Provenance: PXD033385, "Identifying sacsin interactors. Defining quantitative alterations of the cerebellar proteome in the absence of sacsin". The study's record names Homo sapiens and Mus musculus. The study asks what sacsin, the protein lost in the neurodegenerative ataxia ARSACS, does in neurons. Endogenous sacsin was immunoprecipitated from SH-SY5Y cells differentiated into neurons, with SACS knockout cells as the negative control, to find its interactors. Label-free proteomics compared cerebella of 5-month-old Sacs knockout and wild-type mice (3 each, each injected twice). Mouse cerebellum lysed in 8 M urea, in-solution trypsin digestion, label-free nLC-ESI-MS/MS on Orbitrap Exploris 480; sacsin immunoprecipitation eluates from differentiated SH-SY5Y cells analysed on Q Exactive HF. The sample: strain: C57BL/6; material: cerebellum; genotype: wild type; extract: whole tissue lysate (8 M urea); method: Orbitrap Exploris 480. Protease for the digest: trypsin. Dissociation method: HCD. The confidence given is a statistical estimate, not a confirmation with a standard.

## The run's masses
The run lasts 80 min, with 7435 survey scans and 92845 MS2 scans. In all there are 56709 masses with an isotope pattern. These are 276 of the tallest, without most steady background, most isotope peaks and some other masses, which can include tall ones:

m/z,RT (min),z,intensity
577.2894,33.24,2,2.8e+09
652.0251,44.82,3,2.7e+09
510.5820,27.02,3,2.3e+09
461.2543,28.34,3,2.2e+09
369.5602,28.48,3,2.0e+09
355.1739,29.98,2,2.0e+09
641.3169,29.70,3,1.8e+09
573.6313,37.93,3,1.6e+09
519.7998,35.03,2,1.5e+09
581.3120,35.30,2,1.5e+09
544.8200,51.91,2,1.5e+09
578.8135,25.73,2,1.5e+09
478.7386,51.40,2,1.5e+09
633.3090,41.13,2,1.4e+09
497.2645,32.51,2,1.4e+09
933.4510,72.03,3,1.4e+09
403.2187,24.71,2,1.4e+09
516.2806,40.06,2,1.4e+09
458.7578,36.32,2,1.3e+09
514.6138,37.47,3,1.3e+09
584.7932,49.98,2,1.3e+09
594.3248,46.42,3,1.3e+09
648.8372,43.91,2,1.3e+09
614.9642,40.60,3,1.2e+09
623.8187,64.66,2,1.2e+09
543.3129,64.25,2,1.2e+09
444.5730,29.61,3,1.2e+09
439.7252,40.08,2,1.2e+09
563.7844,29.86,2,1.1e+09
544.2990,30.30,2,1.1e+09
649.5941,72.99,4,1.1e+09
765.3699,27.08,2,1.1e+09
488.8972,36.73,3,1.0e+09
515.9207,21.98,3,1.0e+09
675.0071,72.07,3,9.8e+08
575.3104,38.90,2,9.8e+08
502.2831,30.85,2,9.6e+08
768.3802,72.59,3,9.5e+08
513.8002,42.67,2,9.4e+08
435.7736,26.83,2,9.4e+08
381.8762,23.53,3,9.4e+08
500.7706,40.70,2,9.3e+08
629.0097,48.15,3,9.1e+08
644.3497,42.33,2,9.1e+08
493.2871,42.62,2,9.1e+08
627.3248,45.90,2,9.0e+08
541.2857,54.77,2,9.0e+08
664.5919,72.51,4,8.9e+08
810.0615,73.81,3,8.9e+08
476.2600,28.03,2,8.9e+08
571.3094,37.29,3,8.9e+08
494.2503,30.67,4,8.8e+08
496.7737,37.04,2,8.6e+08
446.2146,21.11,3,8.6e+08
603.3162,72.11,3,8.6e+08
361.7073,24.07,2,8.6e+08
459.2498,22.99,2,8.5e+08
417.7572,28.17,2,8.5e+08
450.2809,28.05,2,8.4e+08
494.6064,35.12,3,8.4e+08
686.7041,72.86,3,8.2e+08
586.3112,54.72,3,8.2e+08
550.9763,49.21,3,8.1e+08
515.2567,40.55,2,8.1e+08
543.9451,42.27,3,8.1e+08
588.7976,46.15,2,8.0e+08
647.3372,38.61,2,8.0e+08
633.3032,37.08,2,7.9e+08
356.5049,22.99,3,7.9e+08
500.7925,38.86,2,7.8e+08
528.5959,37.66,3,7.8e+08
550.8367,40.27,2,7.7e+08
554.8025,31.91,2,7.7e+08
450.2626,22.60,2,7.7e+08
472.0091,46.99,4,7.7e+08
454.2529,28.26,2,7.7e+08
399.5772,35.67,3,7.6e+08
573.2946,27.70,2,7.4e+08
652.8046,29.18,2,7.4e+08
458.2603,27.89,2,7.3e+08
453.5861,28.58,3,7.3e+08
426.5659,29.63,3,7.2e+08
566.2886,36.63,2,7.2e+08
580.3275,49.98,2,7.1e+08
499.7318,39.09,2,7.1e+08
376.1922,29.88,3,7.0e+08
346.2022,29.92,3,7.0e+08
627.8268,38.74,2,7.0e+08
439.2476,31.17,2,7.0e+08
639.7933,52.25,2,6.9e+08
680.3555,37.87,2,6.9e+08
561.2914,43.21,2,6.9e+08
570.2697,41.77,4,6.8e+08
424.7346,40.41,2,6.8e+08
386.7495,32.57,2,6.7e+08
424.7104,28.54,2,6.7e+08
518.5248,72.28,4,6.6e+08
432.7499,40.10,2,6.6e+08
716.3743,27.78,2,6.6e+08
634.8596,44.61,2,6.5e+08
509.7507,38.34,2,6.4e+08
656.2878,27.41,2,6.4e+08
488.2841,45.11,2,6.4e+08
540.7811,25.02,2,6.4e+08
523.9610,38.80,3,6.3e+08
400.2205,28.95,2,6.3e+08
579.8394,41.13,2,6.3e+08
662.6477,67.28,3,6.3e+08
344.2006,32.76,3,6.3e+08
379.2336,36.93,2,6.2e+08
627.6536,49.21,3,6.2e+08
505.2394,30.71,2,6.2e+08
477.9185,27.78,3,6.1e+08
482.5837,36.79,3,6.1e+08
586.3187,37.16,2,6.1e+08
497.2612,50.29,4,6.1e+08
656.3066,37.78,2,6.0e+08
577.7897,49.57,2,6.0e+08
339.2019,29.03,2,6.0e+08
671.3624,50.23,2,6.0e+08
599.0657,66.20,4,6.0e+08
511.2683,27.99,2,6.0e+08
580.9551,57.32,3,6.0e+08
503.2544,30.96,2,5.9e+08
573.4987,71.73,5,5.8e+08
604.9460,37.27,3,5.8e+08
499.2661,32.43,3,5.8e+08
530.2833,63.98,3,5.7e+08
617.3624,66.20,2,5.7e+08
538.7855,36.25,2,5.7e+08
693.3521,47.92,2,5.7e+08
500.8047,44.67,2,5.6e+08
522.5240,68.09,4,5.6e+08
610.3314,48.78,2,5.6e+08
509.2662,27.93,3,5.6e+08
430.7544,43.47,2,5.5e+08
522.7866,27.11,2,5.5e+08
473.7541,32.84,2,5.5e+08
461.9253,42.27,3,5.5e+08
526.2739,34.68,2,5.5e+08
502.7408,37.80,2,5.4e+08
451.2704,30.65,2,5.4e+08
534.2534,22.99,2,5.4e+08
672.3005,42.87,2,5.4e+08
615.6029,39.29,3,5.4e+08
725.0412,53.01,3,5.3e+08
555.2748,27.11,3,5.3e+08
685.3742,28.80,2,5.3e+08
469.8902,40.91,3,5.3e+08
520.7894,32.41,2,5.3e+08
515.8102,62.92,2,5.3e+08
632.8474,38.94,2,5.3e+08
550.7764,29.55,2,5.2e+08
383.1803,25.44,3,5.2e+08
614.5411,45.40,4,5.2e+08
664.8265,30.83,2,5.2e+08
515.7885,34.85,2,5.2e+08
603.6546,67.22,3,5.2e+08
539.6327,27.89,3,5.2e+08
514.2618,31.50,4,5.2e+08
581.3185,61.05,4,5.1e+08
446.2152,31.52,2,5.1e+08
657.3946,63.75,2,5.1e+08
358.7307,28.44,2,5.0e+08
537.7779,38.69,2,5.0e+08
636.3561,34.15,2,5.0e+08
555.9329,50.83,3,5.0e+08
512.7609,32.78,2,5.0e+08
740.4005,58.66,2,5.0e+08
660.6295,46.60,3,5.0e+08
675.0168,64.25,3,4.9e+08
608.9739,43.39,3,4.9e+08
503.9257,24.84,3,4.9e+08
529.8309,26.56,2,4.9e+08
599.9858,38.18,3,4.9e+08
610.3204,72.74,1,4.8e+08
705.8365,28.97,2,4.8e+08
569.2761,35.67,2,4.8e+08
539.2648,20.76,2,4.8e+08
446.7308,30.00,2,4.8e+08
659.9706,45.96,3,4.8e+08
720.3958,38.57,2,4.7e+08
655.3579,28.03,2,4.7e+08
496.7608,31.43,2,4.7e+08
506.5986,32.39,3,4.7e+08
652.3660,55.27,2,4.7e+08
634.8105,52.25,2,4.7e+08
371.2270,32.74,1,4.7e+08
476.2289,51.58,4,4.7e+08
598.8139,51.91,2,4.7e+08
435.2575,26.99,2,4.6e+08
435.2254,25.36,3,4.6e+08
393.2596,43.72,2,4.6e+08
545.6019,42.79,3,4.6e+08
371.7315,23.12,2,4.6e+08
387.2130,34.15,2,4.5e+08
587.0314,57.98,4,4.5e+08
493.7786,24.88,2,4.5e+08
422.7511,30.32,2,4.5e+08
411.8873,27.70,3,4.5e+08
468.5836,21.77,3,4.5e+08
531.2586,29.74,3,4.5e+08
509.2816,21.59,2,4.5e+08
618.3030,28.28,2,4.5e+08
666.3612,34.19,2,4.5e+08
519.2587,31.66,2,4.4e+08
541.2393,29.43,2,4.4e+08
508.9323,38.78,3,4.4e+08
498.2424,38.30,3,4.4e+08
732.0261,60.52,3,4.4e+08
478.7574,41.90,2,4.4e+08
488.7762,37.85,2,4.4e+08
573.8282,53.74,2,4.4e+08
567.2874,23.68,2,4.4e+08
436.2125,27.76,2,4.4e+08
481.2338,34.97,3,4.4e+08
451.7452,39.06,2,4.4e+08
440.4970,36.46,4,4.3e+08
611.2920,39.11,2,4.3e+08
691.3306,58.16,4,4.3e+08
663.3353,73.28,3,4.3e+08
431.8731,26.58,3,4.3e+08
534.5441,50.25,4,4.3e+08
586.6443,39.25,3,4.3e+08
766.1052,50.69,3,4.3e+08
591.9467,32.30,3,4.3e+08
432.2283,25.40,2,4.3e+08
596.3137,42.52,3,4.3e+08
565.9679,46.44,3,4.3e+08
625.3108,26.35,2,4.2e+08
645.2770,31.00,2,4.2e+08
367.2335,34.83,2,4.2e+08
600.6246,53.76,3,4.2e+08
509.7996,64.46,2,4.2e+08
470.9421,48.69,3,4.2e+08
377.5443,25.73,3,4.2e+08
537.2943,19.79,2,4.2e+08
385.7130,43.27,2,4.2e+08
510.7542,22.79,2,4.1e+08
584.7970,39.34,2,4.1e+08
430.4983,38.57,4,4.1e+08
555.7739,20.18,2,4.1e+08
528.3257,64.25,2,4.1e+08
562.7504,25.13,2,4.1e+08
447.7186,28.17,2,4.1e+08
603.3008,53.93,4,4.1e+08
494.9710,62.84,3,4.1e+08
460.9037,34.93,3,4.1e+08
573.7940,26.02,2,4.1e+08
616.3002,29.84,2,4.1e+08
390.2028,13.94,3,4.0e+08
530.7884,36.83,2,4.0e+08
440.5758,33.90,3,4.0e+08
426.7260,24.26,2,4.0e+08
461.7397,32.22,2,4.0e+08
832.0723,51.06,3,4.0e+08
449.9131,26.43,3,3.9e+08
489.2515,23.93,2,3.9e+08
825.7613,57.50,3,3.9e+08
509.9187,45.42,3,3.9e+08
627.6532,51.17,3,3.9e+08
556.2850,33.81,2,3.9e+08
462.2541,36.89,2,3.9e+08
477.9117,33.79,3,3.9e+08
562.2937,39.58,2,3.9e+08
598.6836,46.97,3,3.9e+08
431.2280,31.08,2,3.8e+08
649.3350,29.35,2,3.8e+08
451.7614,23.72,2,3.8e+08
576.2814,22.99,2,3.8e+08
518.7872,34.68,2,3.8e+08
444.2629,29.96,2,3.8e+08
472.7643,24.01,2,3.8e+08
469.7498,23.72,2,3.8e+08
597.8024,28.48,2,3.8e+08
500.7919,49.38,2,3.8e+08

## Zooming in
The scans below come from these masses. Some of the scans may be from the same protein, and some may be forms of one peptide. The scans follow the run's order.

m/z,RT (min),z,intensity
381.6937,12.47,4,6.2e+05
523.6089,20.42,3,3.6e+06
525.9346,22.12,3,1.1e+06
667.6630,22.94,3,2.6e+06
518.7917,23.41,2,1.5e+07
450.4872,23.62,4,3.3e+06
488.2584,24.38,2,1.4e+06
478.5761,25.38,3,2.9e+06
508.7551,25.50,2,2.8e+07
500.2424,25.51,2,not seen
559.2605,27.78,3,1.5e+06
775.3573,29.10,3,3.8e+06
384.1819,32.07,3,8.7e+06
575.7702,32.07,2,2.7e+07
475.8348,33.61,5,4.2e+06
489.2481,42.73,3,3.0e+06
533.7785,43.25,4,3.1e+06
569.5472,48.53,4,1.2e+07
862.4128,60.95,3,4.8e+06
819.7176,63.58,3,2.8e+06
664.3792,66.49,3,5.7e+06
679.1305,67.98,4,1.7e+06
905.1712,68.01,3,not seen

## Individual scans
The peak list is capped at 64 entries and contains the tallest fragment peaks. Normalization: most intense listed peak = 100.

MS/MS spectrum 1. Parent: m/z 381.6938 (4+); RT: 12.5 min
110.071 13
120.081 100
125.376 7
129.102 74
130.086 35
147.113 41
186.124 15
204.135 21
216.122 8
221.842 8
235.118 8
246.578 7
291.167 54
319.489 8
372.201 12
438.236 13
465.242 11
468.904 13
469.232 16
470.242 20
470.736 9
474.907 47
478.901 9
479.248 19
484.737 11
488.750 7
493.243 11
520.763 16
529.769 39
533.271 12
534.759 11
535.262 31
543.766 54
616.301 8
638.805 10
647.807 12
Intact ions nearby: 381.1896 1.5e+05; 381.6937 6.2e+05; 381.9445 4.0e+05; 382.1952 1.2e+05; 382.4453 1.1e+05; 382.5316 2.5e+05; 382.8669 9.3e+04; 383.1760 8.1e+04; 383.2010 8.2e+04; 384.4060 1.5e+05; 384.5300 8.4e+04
First choice: TNRSPTRGSEFSGK
Reliability: 0.99
From: Receptor-type tyrosine-protein phosphatase zeta (Ptprz1, B9EKR1)
Fragment assignments: imm. F = 120.081, y1-H2O = 129.102, y1-NH3 = 130.086, y1 = 147.113, y2-H2O = 186.124, y2 = 204.135, y3 = 291.167, b3 = 372.201, y4 = 438.236, b9-H2O++ = 470.242, b9-NH3++ = 470.736, y13+++ = 474.907, b9++ = 479.248, y9++ = 484.737, y10++ = 533.271, b10-H2O++ = 534.759, b10-NH3++ = 535.262, b10++ = 543.766

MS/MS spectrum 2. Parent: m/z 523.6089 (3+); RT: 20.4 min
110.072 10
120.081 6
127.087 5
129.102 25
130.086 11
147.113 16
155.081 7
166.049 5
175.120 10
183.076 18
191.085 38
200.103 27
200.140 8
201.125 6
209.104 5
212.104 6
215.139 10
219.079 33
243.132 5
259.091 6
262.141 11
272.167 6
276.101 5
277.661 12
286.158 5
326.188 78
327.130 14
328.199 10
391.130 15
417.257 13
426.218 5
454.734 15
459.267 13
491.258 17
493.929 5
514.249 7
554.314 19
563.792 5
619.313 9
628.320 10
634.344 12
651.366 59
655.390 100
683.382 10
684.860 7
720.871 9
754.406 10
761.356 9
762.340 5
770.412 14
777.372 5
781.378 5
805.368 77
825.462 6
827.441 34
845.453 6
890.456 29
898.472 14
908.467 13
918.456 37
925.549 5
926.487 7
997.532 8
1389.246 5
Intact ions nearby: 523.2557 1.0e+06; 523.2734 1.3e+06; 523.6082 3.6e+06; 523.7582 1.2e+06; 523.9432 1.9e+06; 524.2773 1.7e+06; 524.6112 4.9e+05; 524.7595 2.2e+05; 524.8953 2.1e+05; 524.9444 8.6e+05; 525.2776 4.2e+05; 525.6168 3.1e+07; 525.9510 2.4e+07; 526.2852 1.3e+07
First choice: MLRDMTGLPHNRK
Reliability: 0.90
From: Arf-GAP domain and FG repeat-containing protein 1 (Agfg1, Q8K2K6)
Fragment assignments: imm. H = 110.072, y1-H2O = 129.102, y1-NH3 = 130.086, y1 = 147.113, y4++ = 277.661, y5++ = 326.188, y3 = 417.257, y4 = 554.314, y5-NH3 = 634.344, y5 = 651.366, a7 = 777.372, b7 = 805.368, a8 = 890.456, b8 = 918.456
Probably co-isolated: M[+15.9949]AGDPVANVR, charge 2, m/z 523.26; its peaks: y1 = 175.120, b2 = 219.079, b3 = 276.101, b4 = 391.130, y4 = 459.267, y6 = 655.390, y7 = 770.412, y8 = 827.441, y9 = 898.472

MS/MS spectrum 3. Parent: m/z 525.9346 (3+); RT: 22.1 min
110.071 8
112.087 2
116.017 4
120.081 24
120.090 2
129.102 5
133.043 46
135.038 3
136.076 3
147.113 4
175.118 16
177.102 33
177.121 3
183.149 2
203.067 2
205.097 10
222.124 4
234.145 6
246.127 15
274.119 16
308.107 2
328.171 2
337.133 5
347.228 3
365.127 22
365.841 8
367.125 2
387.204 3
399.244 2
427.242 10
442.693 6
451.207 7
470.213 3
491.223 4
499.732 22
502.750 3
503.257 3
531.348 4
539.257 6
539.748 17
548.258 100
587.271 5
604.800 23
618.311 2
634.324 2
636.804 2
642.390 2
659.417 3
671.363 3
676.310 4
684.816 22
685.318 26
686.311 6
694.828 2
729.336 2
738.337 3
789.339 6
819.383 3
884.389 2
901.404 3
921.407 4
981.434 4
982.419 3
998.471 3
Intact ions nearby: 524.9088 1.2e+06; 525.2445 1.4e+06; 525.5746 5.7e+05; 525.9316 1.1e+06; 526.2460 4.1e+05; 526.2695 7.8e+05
First choice: RNGVC[+57.0215]SDQQALLSK
Reliability: 0.90
From: Ethanolamine-phosphate phospho-lyase (Etnppl, Q8BWU8)
Fragment assignments: imm. R-NH3 = 112.087, y1-H2O = 129.102, imm. C(cam) = 133.043, y1 = 147.113, y2 = 234.145, b3 = 328.171, y3 = 347.228, a4 = 399.244, b4 = 427.242, y5 = 531.348, b5 = 587.271, y6-NH3 = 642.390, y6 = 659.417, b7 = 789.339

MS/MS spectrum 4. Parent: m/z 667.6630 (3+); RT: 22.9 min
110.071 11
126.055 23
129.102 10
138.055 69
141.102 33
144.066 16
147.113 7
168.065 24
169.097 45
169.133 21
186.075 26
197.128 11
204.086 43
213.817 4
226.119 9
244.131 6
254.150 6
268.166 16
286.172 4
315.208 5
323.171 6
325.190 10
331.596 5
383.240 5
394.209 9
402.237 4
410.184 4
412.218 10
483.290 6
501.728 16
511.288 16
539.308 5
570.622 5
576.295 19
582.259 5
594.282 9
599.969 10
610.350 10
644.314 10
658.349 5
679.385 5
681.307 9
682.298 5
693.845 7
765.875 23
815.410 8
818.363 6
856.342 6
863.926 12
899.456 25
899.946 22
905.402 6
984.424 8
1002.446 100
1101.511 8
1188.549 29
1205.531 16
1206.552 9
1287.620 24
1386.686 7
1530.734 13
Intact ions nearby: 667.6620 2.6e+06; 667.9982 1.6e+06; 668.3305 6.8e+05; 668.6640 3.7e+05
First choice: APVGSVVSVPSHSSASSDK with O-linked sugar of composition HexNAc1 (+203.079 Da); the site is not settled
Reliability: 0.90
From: Arf-GAP domain and FG repeat-containing protein 1 (Agfg1, Q8K2K6)
Fragment assignments: imm. H = 110.071, y1-H2O = 129.102, oxonium HexNAc fragment = 138.055, a2 = 141.102, oxonium HexNAc fragment = 144.066, y1 = 147.113, oxonium HexNAc-2H2O = 168.065, b2 = 169.097, int PV-CO = 169.133, oxonium HexNAc-H2O = 186.075, int PV = 197.128, oxonium HexNAc = 204.086, y2-H2O = 244.131, int PVG = 254.150, b3 = 268.166, b4 = 325.190, b5-H2O = 394.209, b5 = 412.218, a6 = 483.290, y10++ = 501.728, b6 = 511.288, y18+++ = 576.295, y6 = 594.282, Y0+++ = 599.969, b7 = 610.350, y13++ = 644.314, b8-H2O = 679.385, y7 = 681.307, y14++ = 693.845, y16++ = 765.875, y17++ = 815.410, y8 = 818.363, y18++ = 863.926, Y0++ = 899.456, y9 = 905.402, y10-H2O = 984.424, y10 = 1002.446, y11 = 1101.511, y12 = 1188.549, y13 = 1287.620, y14 = 1386.686, y16 = 1530.734

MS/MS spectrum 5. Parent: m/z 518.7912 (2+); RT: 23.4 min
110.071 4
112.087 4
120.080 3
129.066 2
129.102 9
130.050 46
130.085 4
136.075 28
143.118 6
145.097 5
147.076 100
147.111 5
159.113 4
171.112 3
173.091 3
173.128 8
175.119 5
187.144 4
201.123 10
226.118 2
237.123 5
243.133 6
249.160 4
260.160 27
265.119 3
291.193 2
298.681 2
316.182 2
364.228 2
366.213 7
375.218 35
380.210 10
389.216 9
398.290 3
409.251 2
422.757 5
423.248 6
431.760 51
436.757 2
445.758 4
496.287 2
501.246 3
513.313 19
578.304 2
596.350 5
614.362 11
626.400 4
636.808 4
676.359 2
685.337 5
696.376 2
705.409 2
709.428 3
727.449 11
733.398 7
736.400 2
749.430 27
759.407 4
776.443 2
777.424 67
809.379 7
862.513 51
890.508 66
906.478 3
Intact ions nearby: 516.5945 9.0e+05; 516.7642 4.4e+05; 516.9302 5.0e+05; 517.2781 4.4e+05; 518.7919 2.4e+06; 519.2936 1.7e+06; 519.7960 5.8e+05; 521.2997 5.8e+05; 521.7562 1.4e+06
First choice: RKLDTYLQ
Reliability: 0.99
From: Glycogenin-1 (Gyg1, Q9R062)
Fragment assignments: imm. R-NH3 = 112.087, y1-H2O = 129.066, y1-NH3 = 130.050, imm. Y = 136.075, y1 = 147.076, int TY-CO = 237.123, y2-NH3 = 243.133, y2 = 260.160, int TY = 265.119, b5-H2O++ = 298.681, b6-H2O++ = 380.210, b6++ = 389.216, b3 = 398.290, b7-H2O++ = 436.757, b7++ = 445.758, b4-NH3 = 496.287, b4 = 513.313, b5-H2O = 596.350, b5 = 614.362, a6 = 749.430, b6-H2O = 759.407, b6 = 777.424, a7 = 862.513, b7 = 890.508

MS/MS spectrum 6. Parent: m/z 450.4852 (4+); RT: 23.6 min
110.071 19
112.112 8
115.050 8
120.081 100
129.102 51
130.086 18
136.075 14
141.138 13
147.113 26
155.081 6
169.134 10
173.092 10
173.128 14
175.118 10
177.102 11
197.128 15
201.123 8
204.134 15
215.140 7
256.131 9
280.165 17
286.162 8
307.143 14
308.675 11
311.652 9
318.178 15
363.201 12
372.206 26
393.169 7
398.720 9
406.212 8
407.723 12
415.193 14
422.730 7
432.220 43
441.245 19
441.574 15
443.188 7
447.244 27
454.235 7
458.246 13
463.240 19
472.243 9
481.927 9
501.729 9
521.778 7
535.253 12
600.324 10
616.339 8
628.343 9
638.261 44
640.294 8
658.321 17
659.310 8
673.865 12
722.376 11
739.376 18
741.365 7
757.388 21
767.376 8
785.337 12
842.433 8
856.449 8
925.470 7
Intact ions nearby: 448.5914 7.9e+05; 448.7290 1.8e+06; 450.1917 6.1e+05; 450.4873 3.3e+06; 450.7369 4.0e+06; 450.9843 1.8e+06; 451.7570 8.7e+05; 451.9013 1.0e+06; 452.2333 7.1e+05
First choice: ERKDEIATVET[-18.0106]INNGK
Reliability: 0.80
Alternative assignments: ERKDEIATVE[-18.0106]TINNGK (0.10)
From: 4-trimethylaminobutyraldehyde dehydrogenase (Aldh9a1, Q9JLJ2)
Fragment assignments (top candidate): y1-H2O = 129.102, y1-NH3 = 130.086, y1 = 147.113, y2 = 204.134, b4-H2O++ = 256.131, y3 = 318.178, y4-NH3 = 415.193, y4 = 432.220, b8-H2O++ = 463.240, b8++ = 472.243, b9++ = 521.778, y6 = 628.343, b5-H2O = 640.294, b5 = 658.321, y7-H2O = 739.376, y7 = 757.388, b7 = 842.433, y8 = 856.449, b8-H2O = 925.470

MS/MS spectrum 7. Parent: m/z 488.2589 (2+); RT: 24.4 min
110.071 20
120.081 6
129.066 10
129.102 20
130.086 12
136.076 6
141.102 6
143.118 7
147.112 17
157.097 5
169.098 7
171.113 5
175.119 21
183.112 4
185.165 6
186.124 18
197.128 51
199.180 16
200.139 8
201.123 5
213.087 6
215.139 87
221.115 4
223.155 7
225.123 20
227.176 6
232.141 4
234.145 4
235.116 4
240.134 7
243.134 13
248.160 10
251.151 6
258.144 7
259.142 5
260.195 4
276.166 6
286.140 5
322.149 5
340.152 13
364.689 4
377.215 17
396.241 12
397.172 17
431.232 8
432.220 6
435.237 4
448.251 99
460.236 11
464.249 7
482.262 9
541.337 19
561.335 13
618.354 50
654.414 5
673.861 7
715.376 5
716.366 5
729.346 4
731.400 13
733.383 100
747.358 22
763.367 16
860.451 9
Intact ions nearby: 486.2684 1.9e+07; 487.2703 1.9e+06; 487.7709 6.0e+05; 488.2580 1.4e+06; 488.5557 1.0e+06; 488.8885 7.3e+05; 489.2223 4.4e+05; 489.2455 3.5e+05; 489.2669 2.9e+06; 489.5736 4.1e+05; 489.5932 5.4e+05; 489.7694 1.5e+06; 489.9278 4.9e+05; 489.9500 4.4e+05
First choice: EIDGIATTR
Reliability: 0.99
From: Receptor-type tyrosine-protein phosphatase delta (Ptprd, Q64487)
Fragment assignments: int GI-CO = 143.118, int GI = 171.113, y1 = 175.119, a2 = 215.139, b2-H2O = 225.123, b2 = 243.134, y2-NH3 = 259.142, y2 = 276.166, int IDG = 286.140, b3-H2O = 340.152, y3 = 377.215, b4-H2O = 397.172, y4 = 448.251, y5 = 561.335, y6 = 618.354, y7-H2O = 715.376, y7 = 733.383

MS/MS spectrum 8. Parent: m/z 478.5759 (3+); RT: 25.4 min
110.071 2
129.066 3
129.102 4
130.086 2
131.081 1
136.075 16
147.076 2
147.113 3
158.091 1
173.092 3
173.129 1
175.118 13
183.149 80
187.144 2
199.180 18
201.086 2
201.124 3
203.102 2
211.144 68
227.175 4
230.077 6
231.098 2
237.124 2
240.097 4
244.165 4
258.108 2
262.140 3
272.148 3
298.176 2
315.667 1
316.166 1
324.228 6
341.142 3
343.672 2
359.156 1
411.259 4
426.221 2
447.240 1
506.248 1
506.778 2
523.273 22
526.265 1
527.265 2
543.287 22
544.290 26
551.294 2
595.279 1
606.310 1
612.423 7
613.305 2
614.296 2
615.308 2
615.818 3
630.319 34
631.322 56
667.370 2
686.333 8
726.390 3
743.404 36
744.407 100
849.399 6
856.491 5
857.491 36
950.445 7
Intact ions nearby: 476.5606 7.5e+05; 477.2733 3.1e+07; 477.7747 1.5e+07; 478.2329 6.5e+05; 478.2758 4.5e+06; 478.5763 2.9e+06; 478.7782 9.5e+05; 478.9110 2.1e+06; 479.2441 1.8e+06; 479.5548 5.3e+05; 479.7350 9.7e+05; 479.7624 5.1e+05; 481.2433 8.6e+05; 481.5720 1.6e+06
First choice: LIEQTYYPNHR
Reliability: 0.95
From: Synapsin-2 (Syn2, Q64332)
Fragment assignments: imm. H = 110.071, imm. Y = 136.075, y1-NH3 = 158.091, y1 = 175.118, a2 = 199.180, b2 = 227.175, y4++ = 262.140, int EQT-H2O = 341.142, y5++ = 343.672, int EQT = 359.156, y3 = 426.221, y4-NH3 = 506.248, y4 = 523.273, y9-H2O++ = 595.279, y5 = 686.333, y6 = 849.399, y7 = 950.445

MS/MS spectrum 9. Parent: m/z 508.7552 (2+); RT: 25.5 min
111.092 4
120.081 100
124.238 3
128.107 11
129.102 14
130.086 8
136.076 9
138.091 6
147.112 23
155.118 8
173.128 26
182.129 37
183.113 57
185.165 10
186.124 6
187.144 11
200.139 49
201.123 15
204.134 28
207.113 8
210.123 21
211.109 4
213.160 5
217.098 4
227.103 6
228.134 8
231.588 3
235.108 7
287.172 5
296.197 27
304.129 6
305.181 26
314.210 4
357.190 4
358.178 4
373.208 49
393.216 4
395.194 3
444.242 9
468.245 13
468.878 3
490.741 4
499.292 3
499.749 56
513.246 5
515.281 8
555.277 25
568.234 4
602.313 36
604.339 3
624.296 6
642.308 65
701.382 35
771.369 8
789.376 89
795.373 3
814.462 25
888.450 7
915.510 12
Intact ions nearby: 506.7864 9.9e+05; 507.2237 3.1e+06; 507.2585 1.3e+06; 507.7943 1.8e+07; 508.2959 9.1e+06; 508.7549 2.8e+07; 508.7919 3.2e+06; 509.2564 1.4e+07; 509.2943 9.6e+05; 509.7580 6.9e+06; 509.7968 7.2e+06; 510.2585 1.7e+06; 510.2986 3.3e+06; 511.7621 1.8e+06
First choice: QVFSSYTGK
Reliability: 0.99
From: Receptor-type tyrosine-protein phosphatase zeta (Ptprz1, B9EKR1)
Fragment assignments: imm. F = 120.081, y1-H2O = 129.102, y1-NH3 = 130.086, imm. Y = 136.076, y1 = 147.112, y2-H2O = 186.124, a2 = 200.139, y2 = 204.134, int FS-CO = 207.113, b2-H2O = 210.123, b2-NH3 = 211.109, int FS-H2O = 217.098, b2 = 228.134, int FS = 235.108, y3-H2O = 287.172, y3 = 305.181, b3-H2O = 357.190, b3-NH3 = 358.178, y7++ = 395.194, y4 = 468.245, parent-H2O++ = 499.749, y5 = 555.277, y6-H2O = 624.296, y6 = 642.308, y7-H2O = 771.369, y7 = 789.376, b7-H2O = 795.373, y8 = 888.450
Probably co-isolated: VTLVSAAPEK, charge 2, m/z 507.79; its peaks: b2 = 201.123, b3 = 314.210, y3 = 373.208, y4 = 444.242, y5 = 515.281, y6 = 602.313, y7 = 701.382, y8 = 814.462, y9 = 915.510

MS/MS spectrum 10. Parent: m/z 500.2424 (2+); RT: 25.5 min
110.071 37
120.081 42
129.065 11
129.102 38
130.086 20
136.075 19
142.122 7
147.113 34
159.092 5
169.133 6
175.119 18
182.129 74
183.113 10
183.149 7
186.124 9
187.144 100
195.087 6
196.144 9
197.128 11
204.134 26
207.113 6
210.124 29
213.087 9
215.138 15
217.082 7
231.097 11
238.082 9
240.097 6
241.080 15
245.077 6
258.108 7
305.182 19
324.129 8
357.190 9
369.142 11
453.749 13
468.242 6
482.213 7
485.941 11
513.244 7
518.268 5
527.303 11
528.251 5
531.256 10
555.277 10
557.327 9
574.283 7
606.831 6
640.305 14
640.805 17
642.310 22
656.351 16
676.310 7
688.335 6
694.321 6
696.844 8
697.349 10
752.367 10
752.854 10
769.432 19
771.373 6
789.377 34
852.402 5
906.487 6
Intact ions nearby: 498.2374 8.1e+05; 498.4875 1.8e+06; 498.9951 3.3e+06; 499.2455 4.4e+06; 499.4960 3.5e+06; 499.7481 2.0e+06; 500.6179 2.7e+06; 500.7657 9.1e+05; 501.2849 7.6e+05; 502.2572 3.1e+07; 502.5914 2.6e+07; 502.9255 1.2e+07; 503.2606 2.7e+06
Against scan 9, this peptide measures about 17.03 Da lighter. Recurring here: that scan's y1, y2, y3, y4, y5, y6 and y7.
First choice: [-17.0265]-QVFSSYTGK
Reliability: 0.99
From: Receptor-type tyrosine-protein phosphatase zeta (Ptprz1, B9EKR1)
Fragment assignments: imm. F = 120.081, y1-H2O = 129.102, y1-NH3 = 130.086, imm. Y = 136.075, y1 = 147.113, a2 = 183.113, y2-H2O = 186.124, y2 = 204.134, y3 = 305.182, y4 = 468.242, y5 = 555.277, y6 = 642.310, y7-H2O = 771.373, y7 = 789.377
Probably co-isolated: TIEEQLDEEHLESHRK, charge 4, m/z 498.99; its peaks: b2 = 215.138, y4 = 527.303, y5 = 656.351, y6 = 769.432, y7 = 906.487

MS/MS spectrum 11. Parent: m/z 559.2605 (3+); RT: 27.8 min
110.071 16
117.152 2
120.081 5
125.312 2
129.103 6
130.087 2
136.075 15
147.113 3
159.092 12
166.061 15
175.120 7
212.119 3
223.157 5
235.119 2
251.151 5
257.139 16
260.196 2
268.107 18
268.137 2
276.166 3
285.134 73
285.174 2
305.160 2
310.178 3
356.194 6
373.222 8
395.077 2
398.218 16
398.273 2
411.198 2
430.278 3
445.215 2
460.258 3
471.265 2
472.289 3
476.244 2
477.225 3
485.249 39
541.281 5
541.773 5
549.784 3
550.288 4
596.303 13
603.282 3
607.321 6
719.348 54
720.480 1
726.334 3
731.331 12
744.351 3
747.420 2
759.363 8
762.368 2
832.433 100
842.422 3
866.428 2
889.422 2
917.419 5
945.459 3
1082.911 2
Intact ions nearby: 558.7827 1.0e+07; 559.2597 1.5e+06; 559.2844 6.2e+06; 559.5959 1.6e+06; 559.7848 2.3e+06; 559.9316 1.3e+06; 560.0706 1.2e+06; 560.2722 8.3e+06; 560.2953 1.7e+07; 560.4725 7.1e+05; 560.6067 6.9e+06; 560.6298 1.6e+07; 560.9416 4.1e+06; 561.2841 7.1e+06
First choice: TDRTEQWYGTQYK
Reliability: 0.90
From: Insulin-degrading enzyme (Ide, Q9JHR7)
Fragment assignments: y1-H2O = 129.103, y1-NH3 = 130.087, imm. Y = 136.075, y1 = 147.113, imm. W = 159.092, y2 = 310.178, y5 = 596.303, b5 = 603.282, b6 = 731.331, y6 = 759.363, a7 = 889.422, b7 = 917.419, y7 = 945.459
Probably co-isolated: FHLC[+57.0215]SVPTR, charge 2, m/z 558.78; its peaks: y1 = 175.120, y2 = 276.166, b2 = 285.134, y3 = 373.222, b3 = 398.218, y4 = 472.289, b6 = 744.351, y7 = 832.433

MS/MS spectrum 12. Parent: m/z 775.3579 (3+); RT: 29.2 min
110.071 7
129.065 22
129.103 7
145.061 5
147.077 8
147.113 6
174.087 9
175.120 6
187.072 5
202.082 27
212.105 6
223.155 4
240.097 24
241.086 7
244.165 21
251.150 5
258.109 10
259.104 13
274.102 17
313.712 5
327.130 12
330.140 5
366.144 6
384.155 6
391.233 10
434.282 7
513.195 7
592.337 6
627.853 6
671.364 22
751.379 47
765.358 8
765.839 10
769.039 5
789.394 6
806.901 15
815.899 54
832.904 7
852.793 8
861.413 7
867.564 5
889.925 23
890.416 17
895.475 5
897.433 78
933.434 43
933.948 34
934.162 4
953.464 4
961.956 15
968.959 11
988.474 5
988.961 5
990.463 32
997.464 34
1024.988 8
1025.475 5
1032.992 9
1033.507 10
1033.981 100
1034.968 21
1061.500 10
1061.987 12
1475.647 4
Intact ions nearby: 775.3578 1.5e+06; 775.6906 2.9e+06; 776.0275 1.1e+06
First choice: EQSGEYEC[+57.0215]SASNDVAAPVVRR
Reliability: 0.99
From: Neurotrimin (Ntm, Q99PJ0)
Fragment assignments: int SG = 145.061, int SN-CO = 174.087, y1 = 175.120, int GE = 187.072, int SN = 202.082, b2-H2O = 240.097, b2-NH3 = 241.086, b2 = 258.109, int SGE = 274.102, y5++ = 313.712, b3-H2O = 327.130, b4-H2O = 384.155, y8++ = 434.282, b5-H2O = 513.195, y11++ = 592.337, y12++ = 627.853, y13++ = 671.364, y14++ = 751.379, y15-H2O++ = 806.901, y15++ = 815.899, y8 = 867.564, y16++ = 897.433, y17++ = 961.956, y18++ = 990.463, y19-H2O++ = 1024.988, y19-NH3++ = 1025.475, y19++ = 1033.981

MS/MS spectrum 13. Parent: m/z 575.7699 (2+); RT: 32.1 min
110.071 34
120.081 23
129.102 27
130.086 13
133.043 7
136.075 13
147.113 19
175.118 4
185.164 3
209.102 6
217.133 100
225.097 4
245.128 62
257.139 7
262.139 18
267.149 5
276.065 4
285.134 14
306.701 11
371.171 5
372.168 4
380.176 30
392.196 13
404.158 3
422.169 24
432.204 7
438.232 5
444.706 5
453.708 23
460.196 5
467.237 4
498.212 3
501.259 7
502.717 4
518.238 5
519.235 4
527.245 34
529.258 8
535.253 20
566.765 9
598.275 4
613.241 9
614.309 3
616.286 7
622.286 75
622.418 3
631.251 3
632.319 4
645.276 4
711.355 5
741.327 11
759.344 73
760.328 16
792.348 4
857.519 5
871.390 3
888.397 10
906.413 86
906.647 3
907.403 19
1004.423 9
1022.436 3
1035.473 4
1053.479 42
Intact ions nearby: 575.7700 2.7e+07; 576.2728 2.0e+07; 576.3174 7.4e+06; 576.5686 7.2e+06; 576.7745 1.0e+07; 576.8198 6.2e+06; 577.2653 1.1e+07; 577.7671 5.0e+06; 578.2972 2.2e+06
First choice: PFFHSLC[+57.0215]DK
Reliability: 0.99
From: Thioredoxin (Txn, P10639)
Fragment assignments: imm. H = 110.071, imm. F = 120.081, y1-H2O = 129.102, y1-NH3 = 130.086, imm. C(cam) = 133.043, y1 = 147.113, a2 = 217.133, int HS = 225.097, b2 = 245.128, int FH-CO = 257.139, y2 = 262.139, int C[+57.0215]D = 276.065, int FH = 285.134, y6-H2O++ = 371.171, int FHS = 372.168, y6++ = 380.176, b3 = 392.196, y3-H2O = 404.158, y3 = 422.169, int FFH = 432.204, y7-H2O++ = 444.706, y7++ = 453.708, int HSLC[+57.0215] = 498.212, a4 = 501.259, b8++ = 502.717, y8-H2O++ = 518.238, int FFHS = 519.235, y8++ = 527.245, b4 = 529.258, y4 = 535.253, parent-H2O++ = 566.765, b5-H2O = 598.275, b5 = 616.286, y5 = 622.286, b6-H2O = 711.355, y6-H2O = 741.327, y6 = 759.344, b7-H2O = 871.390, y7-H2O = 888.397, y7 = 906.413, b8 = 1004.423, y8-H2O = 1035.473, y8 = 1053.479

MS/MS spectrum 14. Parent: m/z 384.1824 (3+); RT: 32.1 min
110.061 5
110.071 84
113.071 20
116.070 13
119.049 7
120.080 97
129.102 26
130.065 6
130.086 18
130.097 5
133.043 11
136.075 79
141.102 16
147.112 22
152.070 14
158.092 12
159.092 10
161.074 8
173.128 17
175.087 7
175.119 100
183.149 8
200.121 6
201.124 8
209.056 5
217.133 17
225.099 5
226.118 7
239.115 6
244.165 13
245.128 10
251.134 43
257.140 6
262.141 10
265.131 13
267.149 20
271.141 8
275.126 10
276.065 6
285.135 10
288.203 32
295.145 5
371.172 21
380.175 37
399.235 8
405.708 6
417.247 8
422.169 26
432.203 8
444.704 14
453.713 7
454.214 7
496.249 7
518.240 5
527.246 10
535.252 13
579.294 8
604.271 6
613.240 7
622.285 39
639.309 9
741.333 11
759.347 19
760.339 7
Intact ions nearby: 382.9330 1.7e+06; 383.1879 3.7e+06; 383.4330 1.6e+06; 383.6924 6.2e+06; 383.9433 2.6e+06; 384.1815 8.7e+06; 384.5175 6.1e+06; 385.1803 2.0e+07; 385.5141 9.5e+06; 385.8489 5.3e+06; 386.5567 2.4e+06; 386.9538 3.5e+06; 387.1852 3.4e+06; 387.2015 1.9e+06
Same neutral mass as scan 13, at another charge and at about the same time. The peaks in common include scan 13's y2, y3, y4, y5, y6, y6++, y7++ and y8++.
First choice: PFFHSLC[+57.0215]DK
Reliability: 0.99
From: Thioredoxin (Txn, P10639)
Fragment assignments: imm. H = 110.071, imm. F = 120.080, y1-H2O = 129.102, y1-NH3 = 130.086, imm. C(cam) = 133.043, y1 = 147.112, int SL-CO = 173.128, int SL = 201.124, a2 = 217.133, int HS = 225.099, b2 = 245.128, int FH-CO = 257.140, y2 = 262.141, b4++ = 265.131, int FF-CO = 267.149, int C[+57.0215]D = 276.065, int FH = 285.135, int FF = 295.145, y6-H2O++ = 371.172, y6++ = 380.175, y3 = 422.169, int FFH = 432.203, y7-H2O++ = 444.704, y7++ = 453.713, y7++ 13C = 454.214, y8-H2O++ = 518.240, y8++ = 527.246, y4 = 535.252, y5-H2O = 604.271, y5 = 622.285, y6-H2O = 741.333, y6 = 759.347

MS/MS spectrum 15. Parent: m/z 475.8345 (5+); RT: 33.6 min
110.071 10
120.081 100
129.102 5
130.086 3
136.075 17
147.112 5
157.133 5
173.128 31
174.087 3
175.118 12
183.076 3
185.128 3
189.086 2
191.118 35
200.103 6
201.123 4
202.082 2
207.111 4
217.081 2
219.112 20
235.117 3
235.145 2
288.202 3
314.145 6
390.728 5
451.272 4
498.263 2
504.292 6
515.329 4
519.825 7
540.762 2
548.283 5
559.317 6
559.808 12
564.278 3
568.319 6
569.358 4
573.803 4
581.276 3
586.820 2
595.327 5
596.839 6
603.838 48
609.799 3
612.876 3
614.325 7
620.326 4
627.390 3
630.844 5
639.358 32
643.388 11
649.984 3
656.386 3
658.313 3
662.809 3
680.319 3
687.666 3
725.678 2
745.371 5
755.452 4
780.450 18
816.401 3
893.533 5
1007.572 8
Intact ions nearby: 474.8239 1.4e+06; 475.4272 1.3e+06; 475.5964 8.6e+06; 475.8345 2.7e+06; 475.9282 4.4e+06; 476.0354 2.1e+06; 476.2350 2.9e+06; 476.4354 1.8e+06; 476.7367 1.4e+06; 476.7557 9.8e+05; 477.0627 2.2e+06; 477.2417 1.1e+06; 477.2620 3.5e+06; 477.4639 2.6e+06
First choice: SLNNFRAEQPHQHAMYYLR
Reliability: 0.99
From: Insulin-degrading enzyme (Ide, Q9JHR7)
Fragment assignments: imm. H = 110.071, imm. F = 120.081, imm. Y = 136.075, a2 = 173.128, y1 = 175.118, b2 = 201.123, y2 = 288.202, y3 = 451.272, y9++ = 609.799, y4 = 614.325, y10++ = 658.313, y16+++ = 687.666, y17+++ = 725.678, y5 = 745.371, y6 = 816.401
Probably co-isolated: FAAQNLHQNLIR, charge 3, m/z 475.60; its peaks: b2 = 219.112, y4 = 515.329, y5 = 643.388, y6 = 780.450, y7 = 893.533, y8 = 1007.572

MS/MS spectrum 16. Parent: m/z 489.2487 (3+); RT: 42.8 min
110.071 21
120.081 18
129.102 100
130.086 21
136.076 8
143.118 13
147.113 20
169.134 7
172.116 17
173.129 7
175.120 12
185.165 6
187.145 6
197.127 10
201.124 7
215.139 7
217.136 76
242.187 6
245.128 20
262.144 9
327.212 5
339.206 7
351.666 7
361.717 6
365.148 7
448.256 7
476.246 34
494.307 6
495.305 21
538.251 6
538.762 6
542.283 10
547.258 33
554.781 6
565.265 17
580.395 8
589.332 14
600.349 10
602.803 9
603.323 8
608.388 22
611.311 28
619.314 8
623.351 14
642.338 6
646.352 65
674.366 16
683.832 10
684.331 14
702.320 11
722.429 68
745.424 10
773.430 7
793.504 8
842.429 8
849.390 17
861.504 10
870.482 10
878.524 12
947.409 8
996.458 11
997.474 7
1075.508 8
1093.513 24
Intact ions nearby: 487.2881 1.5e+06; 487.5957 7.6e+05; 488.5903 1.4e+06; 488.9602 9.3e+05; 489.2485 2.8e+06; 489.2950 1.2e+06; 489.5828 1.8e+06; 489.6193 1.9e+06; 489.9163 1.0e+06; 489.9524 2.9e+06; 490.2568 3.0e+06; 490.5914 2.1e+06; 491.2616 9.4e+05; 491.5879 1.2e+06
Against scan 14, the neutral mass is about 315.20 Da heavier. Shared peaks include that scan's y1 and y2. Shifted by that mass, divided by the ion's charge: scan 14's y7++ to 611.311 (y10++ here).
First choice: MIKPFFHSLCDK
Reliability: 0.99
From: Thioredoxin (Txn, P10639)
Fragment assignments: imm. H = 110.071, imm. F = 120.081, y1-H2O = 129.102, y1-NH3 = 130.086, y1 = 147.113, a2 = 217.136, b2 = 245.128, y2 = 262.144, y6++ = 351.666, y3 = 365.148, y9-H2O++ = 538.251, y9++ = 547.258, y5 = 565.265, b10++ = 602.803, y10++ = 611.311, y6 = 702.320, y7 = 849.390, y8 = 996.458, y9-H2O = 1075.508, y9 = 1093.513

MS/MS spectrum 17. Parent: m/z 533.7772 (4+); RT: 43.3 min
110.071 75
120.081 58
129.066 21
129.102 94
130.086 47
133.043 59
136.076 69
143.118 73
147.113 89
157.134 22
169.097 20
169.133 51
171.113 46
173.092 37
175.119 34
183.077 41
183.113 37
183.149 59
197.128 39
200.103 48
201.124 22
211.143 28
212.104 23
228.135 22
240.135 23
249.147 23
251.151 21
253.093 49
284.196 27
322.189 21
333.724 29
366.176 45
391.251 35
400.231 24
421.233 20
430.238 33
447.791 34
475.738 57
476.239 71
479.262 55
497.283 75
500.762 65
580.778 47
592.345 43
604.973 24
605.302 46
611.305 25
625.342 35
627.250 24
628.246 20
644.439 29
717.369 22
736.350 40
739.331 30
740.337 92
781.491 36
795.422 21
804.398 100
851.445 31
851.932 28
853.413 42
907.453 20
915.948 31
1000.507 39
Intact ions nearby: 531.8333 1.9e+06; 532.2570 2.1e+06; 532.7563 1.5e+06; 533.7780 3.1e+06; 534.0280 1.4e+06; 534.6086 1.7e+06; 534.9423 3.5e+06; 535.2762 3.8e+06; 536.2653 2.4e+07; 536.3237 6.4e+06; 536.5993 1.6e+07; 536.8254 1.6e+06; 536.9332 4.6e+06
First choice: DHILLPT[-18.0106]SIC[+57.0215]PVSGDRQGGK
Reliability: 0.60
Alternative assignments: DHILLPTS[-18.0106]IC[+57.0215]PVSGDRQGGK (0.30)
From: Diacylglycerol kinase gamma (Dgkg, Q91WG7)
Fragment assignments (top candidate): imm. H = 110.071, y1-H2O = 129.102, y1-NH3 = 130.086, imm. C(cam) = 133.043, y1 = 147.113, b4++ = 240.135, b2 = 253.093, b3 = 366.176, b8-H2O++ = 421.233, b8++ = 430.238, b4 = 479.262, y10++ = 500.762, y11++ = 580.778, b5 = 592.345, y7 = 717.369, y8 = 804.398, y10 = 1000.507

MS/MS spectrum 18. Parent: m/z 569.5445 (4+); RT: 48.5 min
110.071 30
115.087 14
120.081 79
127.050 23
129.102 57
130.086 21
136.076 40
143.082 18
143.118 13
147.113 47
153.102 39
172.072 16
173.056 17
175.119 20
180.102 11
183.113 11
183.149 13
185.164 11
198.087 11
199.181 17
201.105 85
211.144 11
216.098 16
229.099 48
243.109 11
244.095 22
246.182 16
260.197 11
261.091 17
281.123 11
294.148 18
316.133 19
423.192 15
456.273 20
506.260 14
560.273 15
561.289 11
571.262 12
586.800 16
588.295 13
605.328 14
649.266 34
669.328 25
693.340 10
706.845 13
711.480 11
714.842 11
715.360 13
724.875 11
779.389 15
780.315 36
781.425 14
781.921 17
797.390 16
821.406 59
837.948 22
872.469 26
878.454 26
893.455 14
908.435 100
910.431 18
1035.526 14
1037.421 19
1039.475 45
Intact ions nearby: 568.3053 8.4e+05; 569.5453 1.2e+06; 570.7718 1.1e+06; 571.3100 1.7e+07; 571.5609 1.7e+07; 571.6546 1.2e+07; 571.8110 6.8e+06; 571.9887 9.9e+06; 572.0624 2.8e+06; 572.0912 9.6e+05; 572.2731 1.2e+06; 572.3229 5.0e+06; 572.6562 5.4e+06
First choice: GDAAASQLILYHYPELKEEK
Reliability: 0.90
From: ATP synthase mitochondrial F1 complex assembly factor 1 (Atpaf1, Q811I0)
Fragment assignments: imm. H = 110.071, y1-H2O = 129.102, y1-NH3 = 130.086, imm. Y = 136.076, y1 = 147.113, b2 = 173.056, a3 = 216.098, b3 = 244.095, y9++ = 586.800, b13-H2O++ = 693.340, y11++ = 724.875, y12++ = 781.425, y12++ 13C = 781.921, y13++ = 837.948, y7 = 872.469, y8 = 1035.526

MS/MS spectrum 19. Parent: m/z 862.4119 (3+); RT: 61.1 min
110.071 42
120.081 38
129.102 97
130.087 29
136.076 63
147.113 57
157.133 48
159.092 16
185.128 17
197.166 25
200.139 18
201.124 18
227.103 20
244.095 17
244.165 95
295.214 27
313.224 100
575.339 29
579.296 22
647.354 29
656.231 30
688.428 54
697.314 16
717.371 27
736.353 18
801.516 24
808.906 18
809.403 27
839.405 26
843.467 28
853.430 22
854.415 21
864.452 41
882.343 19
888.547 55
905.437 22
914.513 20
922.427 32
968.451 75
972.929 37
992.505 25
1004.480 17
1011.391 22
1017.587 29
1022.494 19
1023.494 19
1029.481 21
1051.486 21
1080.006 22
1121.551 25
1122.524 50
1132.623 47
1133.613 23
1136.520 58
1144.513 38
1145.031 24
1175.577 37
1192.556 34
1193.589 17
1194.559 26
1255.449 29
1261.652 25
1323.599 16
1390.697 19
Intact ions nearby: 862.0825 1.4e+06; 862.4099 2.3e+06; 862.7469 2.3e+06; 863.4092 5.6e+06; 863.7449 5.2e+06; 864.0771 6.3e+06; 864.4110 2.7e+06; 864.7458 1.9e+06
First choice: ALQDQEHTVNQEAEQFEQAIEK
Reliability: 0.90
From: Structural maintenance of chromosomes protein 6 (Smc6, Q924W5)
Fragment assignments: imm. H = 110.071, imm. F = 120.081, y1-H2O = 129.102, y1-NH3 = 130.087, y1 = 147.113, a2 = 157.133, b2 = 185.128, b12++ = 697.314, y6 = 717.371, y7 = 864.452, y8 = 992.505, b9-H2O = 1004.480, b9 = 1022.494, b9 13C = 1023.494, y9 = 1121.551, b10 = 1136.520, y10-NH3 = 1175.577, y20-NH3++ = 1192.556

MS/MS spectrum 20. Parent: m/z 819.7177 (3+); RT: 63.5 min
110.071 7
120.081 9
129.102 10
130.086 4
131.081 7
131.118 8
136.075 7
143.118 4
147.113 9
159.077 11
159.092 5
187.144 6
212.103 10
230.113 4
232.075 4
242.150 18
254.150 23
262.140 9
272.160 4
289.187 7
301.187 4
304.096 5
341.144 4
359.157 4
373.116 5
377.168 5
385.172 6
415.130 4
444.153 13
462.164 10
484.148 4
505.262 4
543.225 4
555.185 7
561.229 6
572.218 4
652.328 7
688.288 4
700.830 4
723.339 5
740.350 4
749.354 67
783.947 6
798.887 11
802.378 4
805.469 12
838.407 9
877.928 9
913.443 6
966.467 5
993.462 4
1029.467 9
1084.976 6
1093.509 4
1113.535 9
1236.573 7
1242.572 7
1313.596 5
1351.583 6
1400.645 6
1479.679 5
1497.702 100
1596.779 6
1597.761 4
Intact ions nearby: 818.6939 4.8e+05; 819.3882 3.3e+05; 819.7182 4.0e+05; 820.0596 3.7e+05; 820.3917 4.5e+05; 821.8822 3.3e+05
First choice: TLQC[+57.0215]EASAVPSAEFQWFKDDK
Reliability: 0.98
From: Neurotrimin (Ntm, Q99PJ0)
Fragment assignments: imm. F = 120.081, y1-H2O = 129.102, y1-NH3 = 130.086, int AS-CO = 131.081, y1 = 147.113, int AS = 159.077, imm. W = 159.092, a2 = 187.144, int ASA-H2O = 212.103, int ASA = 230.113, int LQ = 242.150, y2 = 262.140, y3-H2O = 359.157, y3 = 377.168, int PSAE = 385.172, y4 = 505.262, y5 = 652.328, y11++ = 700.830, y12-H2O++ = 740.350, y12++ = 749.354, y13++ = 798.887, y6 = 838.407, y15++ = 877.928, y16++ = 913.443, y7 = 966.467, y8 = 1113.535, y9 = 1242.572, y11 = 1400.645, y12-H2O = 1479.679, y12 = 1497.702, y13 = 1596.779

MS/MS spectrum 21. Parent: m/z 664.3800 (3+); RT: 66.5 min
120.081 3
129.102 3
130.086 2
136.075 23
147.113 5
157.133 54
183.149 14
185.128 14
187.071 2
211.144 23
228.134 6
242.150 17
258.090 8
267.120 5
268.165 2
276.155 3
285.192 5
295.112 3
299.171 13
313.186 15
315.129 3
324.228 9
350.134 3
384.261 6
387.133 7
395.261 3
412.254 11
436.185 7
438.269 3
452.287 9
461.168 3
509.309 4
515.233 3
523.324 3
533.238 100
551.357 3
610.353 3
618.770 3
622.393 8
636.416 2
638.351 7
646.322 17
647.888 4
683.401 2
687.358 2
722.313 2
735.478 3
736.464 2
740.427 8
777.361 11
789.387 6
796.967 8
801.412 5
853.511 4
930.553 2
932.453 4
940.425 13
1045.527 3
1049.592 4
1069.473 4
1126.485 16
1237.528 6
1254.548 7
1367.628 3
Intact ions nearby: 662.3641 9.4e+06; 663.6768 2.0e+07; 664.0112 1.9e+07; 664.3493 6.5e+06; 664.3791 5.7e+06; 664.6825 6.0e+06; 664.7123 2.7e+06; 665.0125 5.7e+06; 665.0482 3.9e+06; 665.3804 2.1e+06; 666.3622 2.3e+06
First choice: MGPLINAPHLERVLGFVK
Reliability: 0.90
From: 4-trimethylaminobutyraldehyde dehydrogenase (Aldh9a1, Q9JLJ2)
Fragment assignments: imm. F = 120.081, y1-H2O = 129.102, y1-NH3 = 130.086, y1 = 147.113, y11++ = 647.888, y12++ = 683.401, y13++ = 740.427, y14++ = 796.967, y15++ = 853.511, y17++ = 930.553
Probably co-isolated: AIGAVPLIQGEYMIPC[+57.0215]EK, charge 3, m/z 663.68; its peaks: b2 = 185.128, b3 = 242.150, y2 = 276.155, b4 = 313.186, b5 = 412.254, y3 = 436.185, b6 = 509.309, y4 = 533.238, b7 = 622.393, y5 = 646.322, b8 = 735.478, y6 = 777.361, y7 = 940.425, y8 = 1069.473, y9 = 1126.485, y10 = 1254.548, y11 = 1367.628

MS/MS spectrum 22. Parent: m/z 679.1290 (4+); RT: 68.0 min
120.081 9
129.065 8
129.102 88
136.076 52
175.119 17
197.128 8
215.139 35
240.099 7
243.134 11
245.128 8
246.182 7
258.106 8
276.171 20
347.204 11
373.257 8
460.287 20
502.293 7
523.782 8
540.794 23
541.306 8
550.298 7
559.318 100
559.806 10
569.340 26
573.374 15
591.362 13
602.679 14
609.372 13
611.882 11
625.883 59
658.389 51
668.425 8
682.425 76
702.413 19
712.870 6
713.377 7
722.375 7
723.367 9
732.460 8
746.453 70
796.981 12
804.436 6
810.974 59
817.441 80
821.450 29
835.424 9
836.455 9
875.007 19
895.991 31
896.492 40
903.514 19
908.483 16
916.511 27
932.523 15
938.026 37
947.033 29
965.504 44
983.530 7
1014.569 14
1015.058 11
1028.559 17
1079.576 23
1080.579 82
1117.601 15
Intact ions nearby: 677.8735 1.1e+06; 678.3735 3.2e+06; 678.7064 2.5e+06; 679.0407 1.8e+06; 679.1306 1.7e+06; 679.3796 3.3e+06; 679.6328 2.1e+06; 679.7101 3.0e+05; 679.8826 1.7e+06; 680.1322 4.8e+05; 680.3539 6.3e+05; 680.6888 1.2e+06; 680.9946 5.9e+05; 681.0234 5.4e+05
First choice: VRLLREELQLLQEQGSYVGEVVR
Reliability: 0.99
From: 26S proteasome regulatory subunit 8 (Psmc5, P62196)
Fragment assignments: b2-NH3++ = 120.081, imm. Y = 136.076, y1 = 175.119, int EL-CO = 215.139, int QE-H2O = 240.099, int EL = 243.134, int QE = 258.106, y3 = 373.257, y4 = 502.293, y5-H2O = 541.306, y5 = 559.318, b9++ = 569.340, b15+++ = 602.679, b10++ = 625.883, y6 = 658.389, b11++ = 682.425, y13-H2O++ = 723.367, b12++ = 746.453, b13++ = 810.974, y7 = 821.450, b14++ = 875.007, b15++ = 903.514, y8 = 908.483, b16-H2O++ = 938.026, b16++ = 947.033, y9 = 965.504, b17++ = 1028.559

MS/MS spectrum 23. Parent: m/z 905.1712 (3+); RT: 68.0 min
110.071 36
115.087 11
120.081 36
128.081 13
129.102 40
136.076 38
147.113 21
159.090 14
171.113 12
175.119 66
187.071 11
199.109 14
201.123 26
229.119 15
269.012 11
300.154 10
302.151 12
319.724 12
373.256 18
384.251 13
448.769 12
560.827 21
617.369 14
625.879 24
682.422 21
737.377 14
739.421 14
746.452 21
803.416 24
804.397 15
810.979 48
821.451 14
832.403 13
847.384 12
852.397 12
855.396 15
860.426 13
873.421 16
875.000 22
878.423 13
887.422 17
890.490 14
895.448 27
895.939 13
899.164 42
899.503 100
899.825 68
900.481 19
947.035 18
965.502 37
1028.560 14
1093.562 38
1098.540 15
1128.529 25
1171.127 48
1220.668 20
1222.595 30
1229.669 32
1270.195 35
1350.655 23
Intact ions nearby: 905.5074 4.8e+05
The same neutral mass as scan 22, in a different charge state and at about the same time. The peaks in common include that scan's b13++, b14++, b16++, b17++, y1, y3, y7 and y9.
First choice: VRLLREELQLLQEQGSYVGEVVR
Reliability: 0.99
From: 26S proteasome regulatory subunit 8 (Psmc5, P62196)
Fragment assignments: b2-NH3++ = 120.081, imm. Y = 136.076, y1 = 175.119, int GE = 187.071, int EV-CO = 201.123, int EV = 229.119, b5++ = 319.724, y3 = 373.256, b6++ = 384.251, b7++ = 448.769, b9-NH3++ = 560.827, b10-NH3++ = 617.369, b10++ = 625.879, b11++ = 682.422, b12++ = 746.452, b13++ = 810.979, y7 = 821.451, b14++ = 875.000, parent-H2O+++ = 899.164, parent-NH3+++ = 899.503, y16-H2O++ = 900.481, b16++ = 947.035, y9 = 965.502, b17++ = 1028.560, y10 = 1093.562, b20++ = 1171.127, b21++ = 1220.668, y11 = 1222.595, y21++ = 1229.669, b22++ = 1270.195, y12 = 1350.655

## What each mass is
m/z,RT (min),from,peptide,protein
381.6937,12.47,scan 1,TNRSPTRGSEFSGK,Ptprz1
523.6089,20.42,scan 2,MLRDMTGLPHNRK,Agfg1
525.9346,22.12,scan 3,RNGVC[+57.0215]SDQQALLSK,Etnppl
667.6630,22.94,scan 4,APVGSVVSVPSHSSASSDK + O-linked sugar of composition HexNAc1 (+203.079 Da) (site open),Agfg1
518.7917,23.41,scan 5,RKLDTYLQ,Gyg1
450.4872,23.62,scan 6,ERKDEIATVET[-18.0106]INNGK (site uncertain),Aldh9a1
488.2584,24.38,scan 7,EIDGIATTR,Ptprd
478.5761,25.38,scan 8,LIEQTYYPNHR,Syn2
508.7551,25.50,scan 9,QVFSSYTGK,Ptprz1
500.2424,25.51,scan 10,[-17.0265]-QVFSSYTGK,Ptprz1
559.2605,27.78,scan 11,TDRTEQWYGTQYK,Ide
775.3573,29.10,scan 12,EQSGEYEC[+57.0215]SASNDVAAPVVRR,Ntm
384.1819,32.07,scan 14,PFFHSLC[+57.0215]DK,Txn
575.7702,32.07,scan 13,PFFHSLC[+57.0215]DK,Txn
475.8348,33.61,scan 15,SLNNFRAEQPHQHAMYYLR,Ide
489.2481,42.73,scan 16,MIKPFFHSLCDK,Txn
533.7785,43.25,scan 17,DHILLPT[-18.0106]SIC[+57.0215]PVSGDRQGGK (site uncertain),Dgkg
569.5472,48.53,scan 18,GDAAASQLILYHYPELKEEK,Atpaf1
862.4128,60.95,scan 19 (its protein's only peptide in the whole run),ALQDQEHTVNQEAEQFEQAIEK,Smc6 (rests on one peptide)
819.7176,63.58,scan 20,TLQC[+57.0215]EASAVPSAEFQWFKDDK,Ntm
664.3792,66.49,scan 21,MGPLINAPHLERVLGFVK,Aldh9a1
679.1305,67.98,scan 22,VRLLREELQLLQEQGSYVGEVVR,Psmc5
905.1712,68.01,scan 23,VRLLREELQLLQEQGSYVGEVVR,Psmc5

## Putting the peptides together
- Scans 1, 9 and 10: 2 peptides of Receptor-type tyrosine-protein phosphatase zeta (Ptprz1, B9EKR1). These scans cover residues 295-303 and 479-492 of its 2312 residues.
- Scans 2 and 4: 2 peptides of Arf-GAP domain and FG repeat-containing protein 1 (Agfg1, Q8K2K6). These scans cover residues 16-28 and 355-373 of its 561 residues.
- Scans 6 and 21: 2 peptides of 4-trimethylaminobutyraldehyde dehydrogenase (Aldh9a1, Q9JLJ2). These scans cover residues 86-101 and 327-344 of its 494 residues.
- Scans 11 and 15: 2 peptides of Insulin-degrading enzyme (Ide, Q9JHR7). These scans cover residues 489-501 and 669-687 of its 1019 residues.
- Scans 12 and 20: 2 peptides of Neurotrimin (Ntm, Q99PJ0). These scans cover residues 194-214 and 240-260 of its 344 residues.
- Scans 13, 14 and 16: 2 peptides of Thioredoxin (Txn, P10639). These scans cover residues 37-48 of its 105 residues.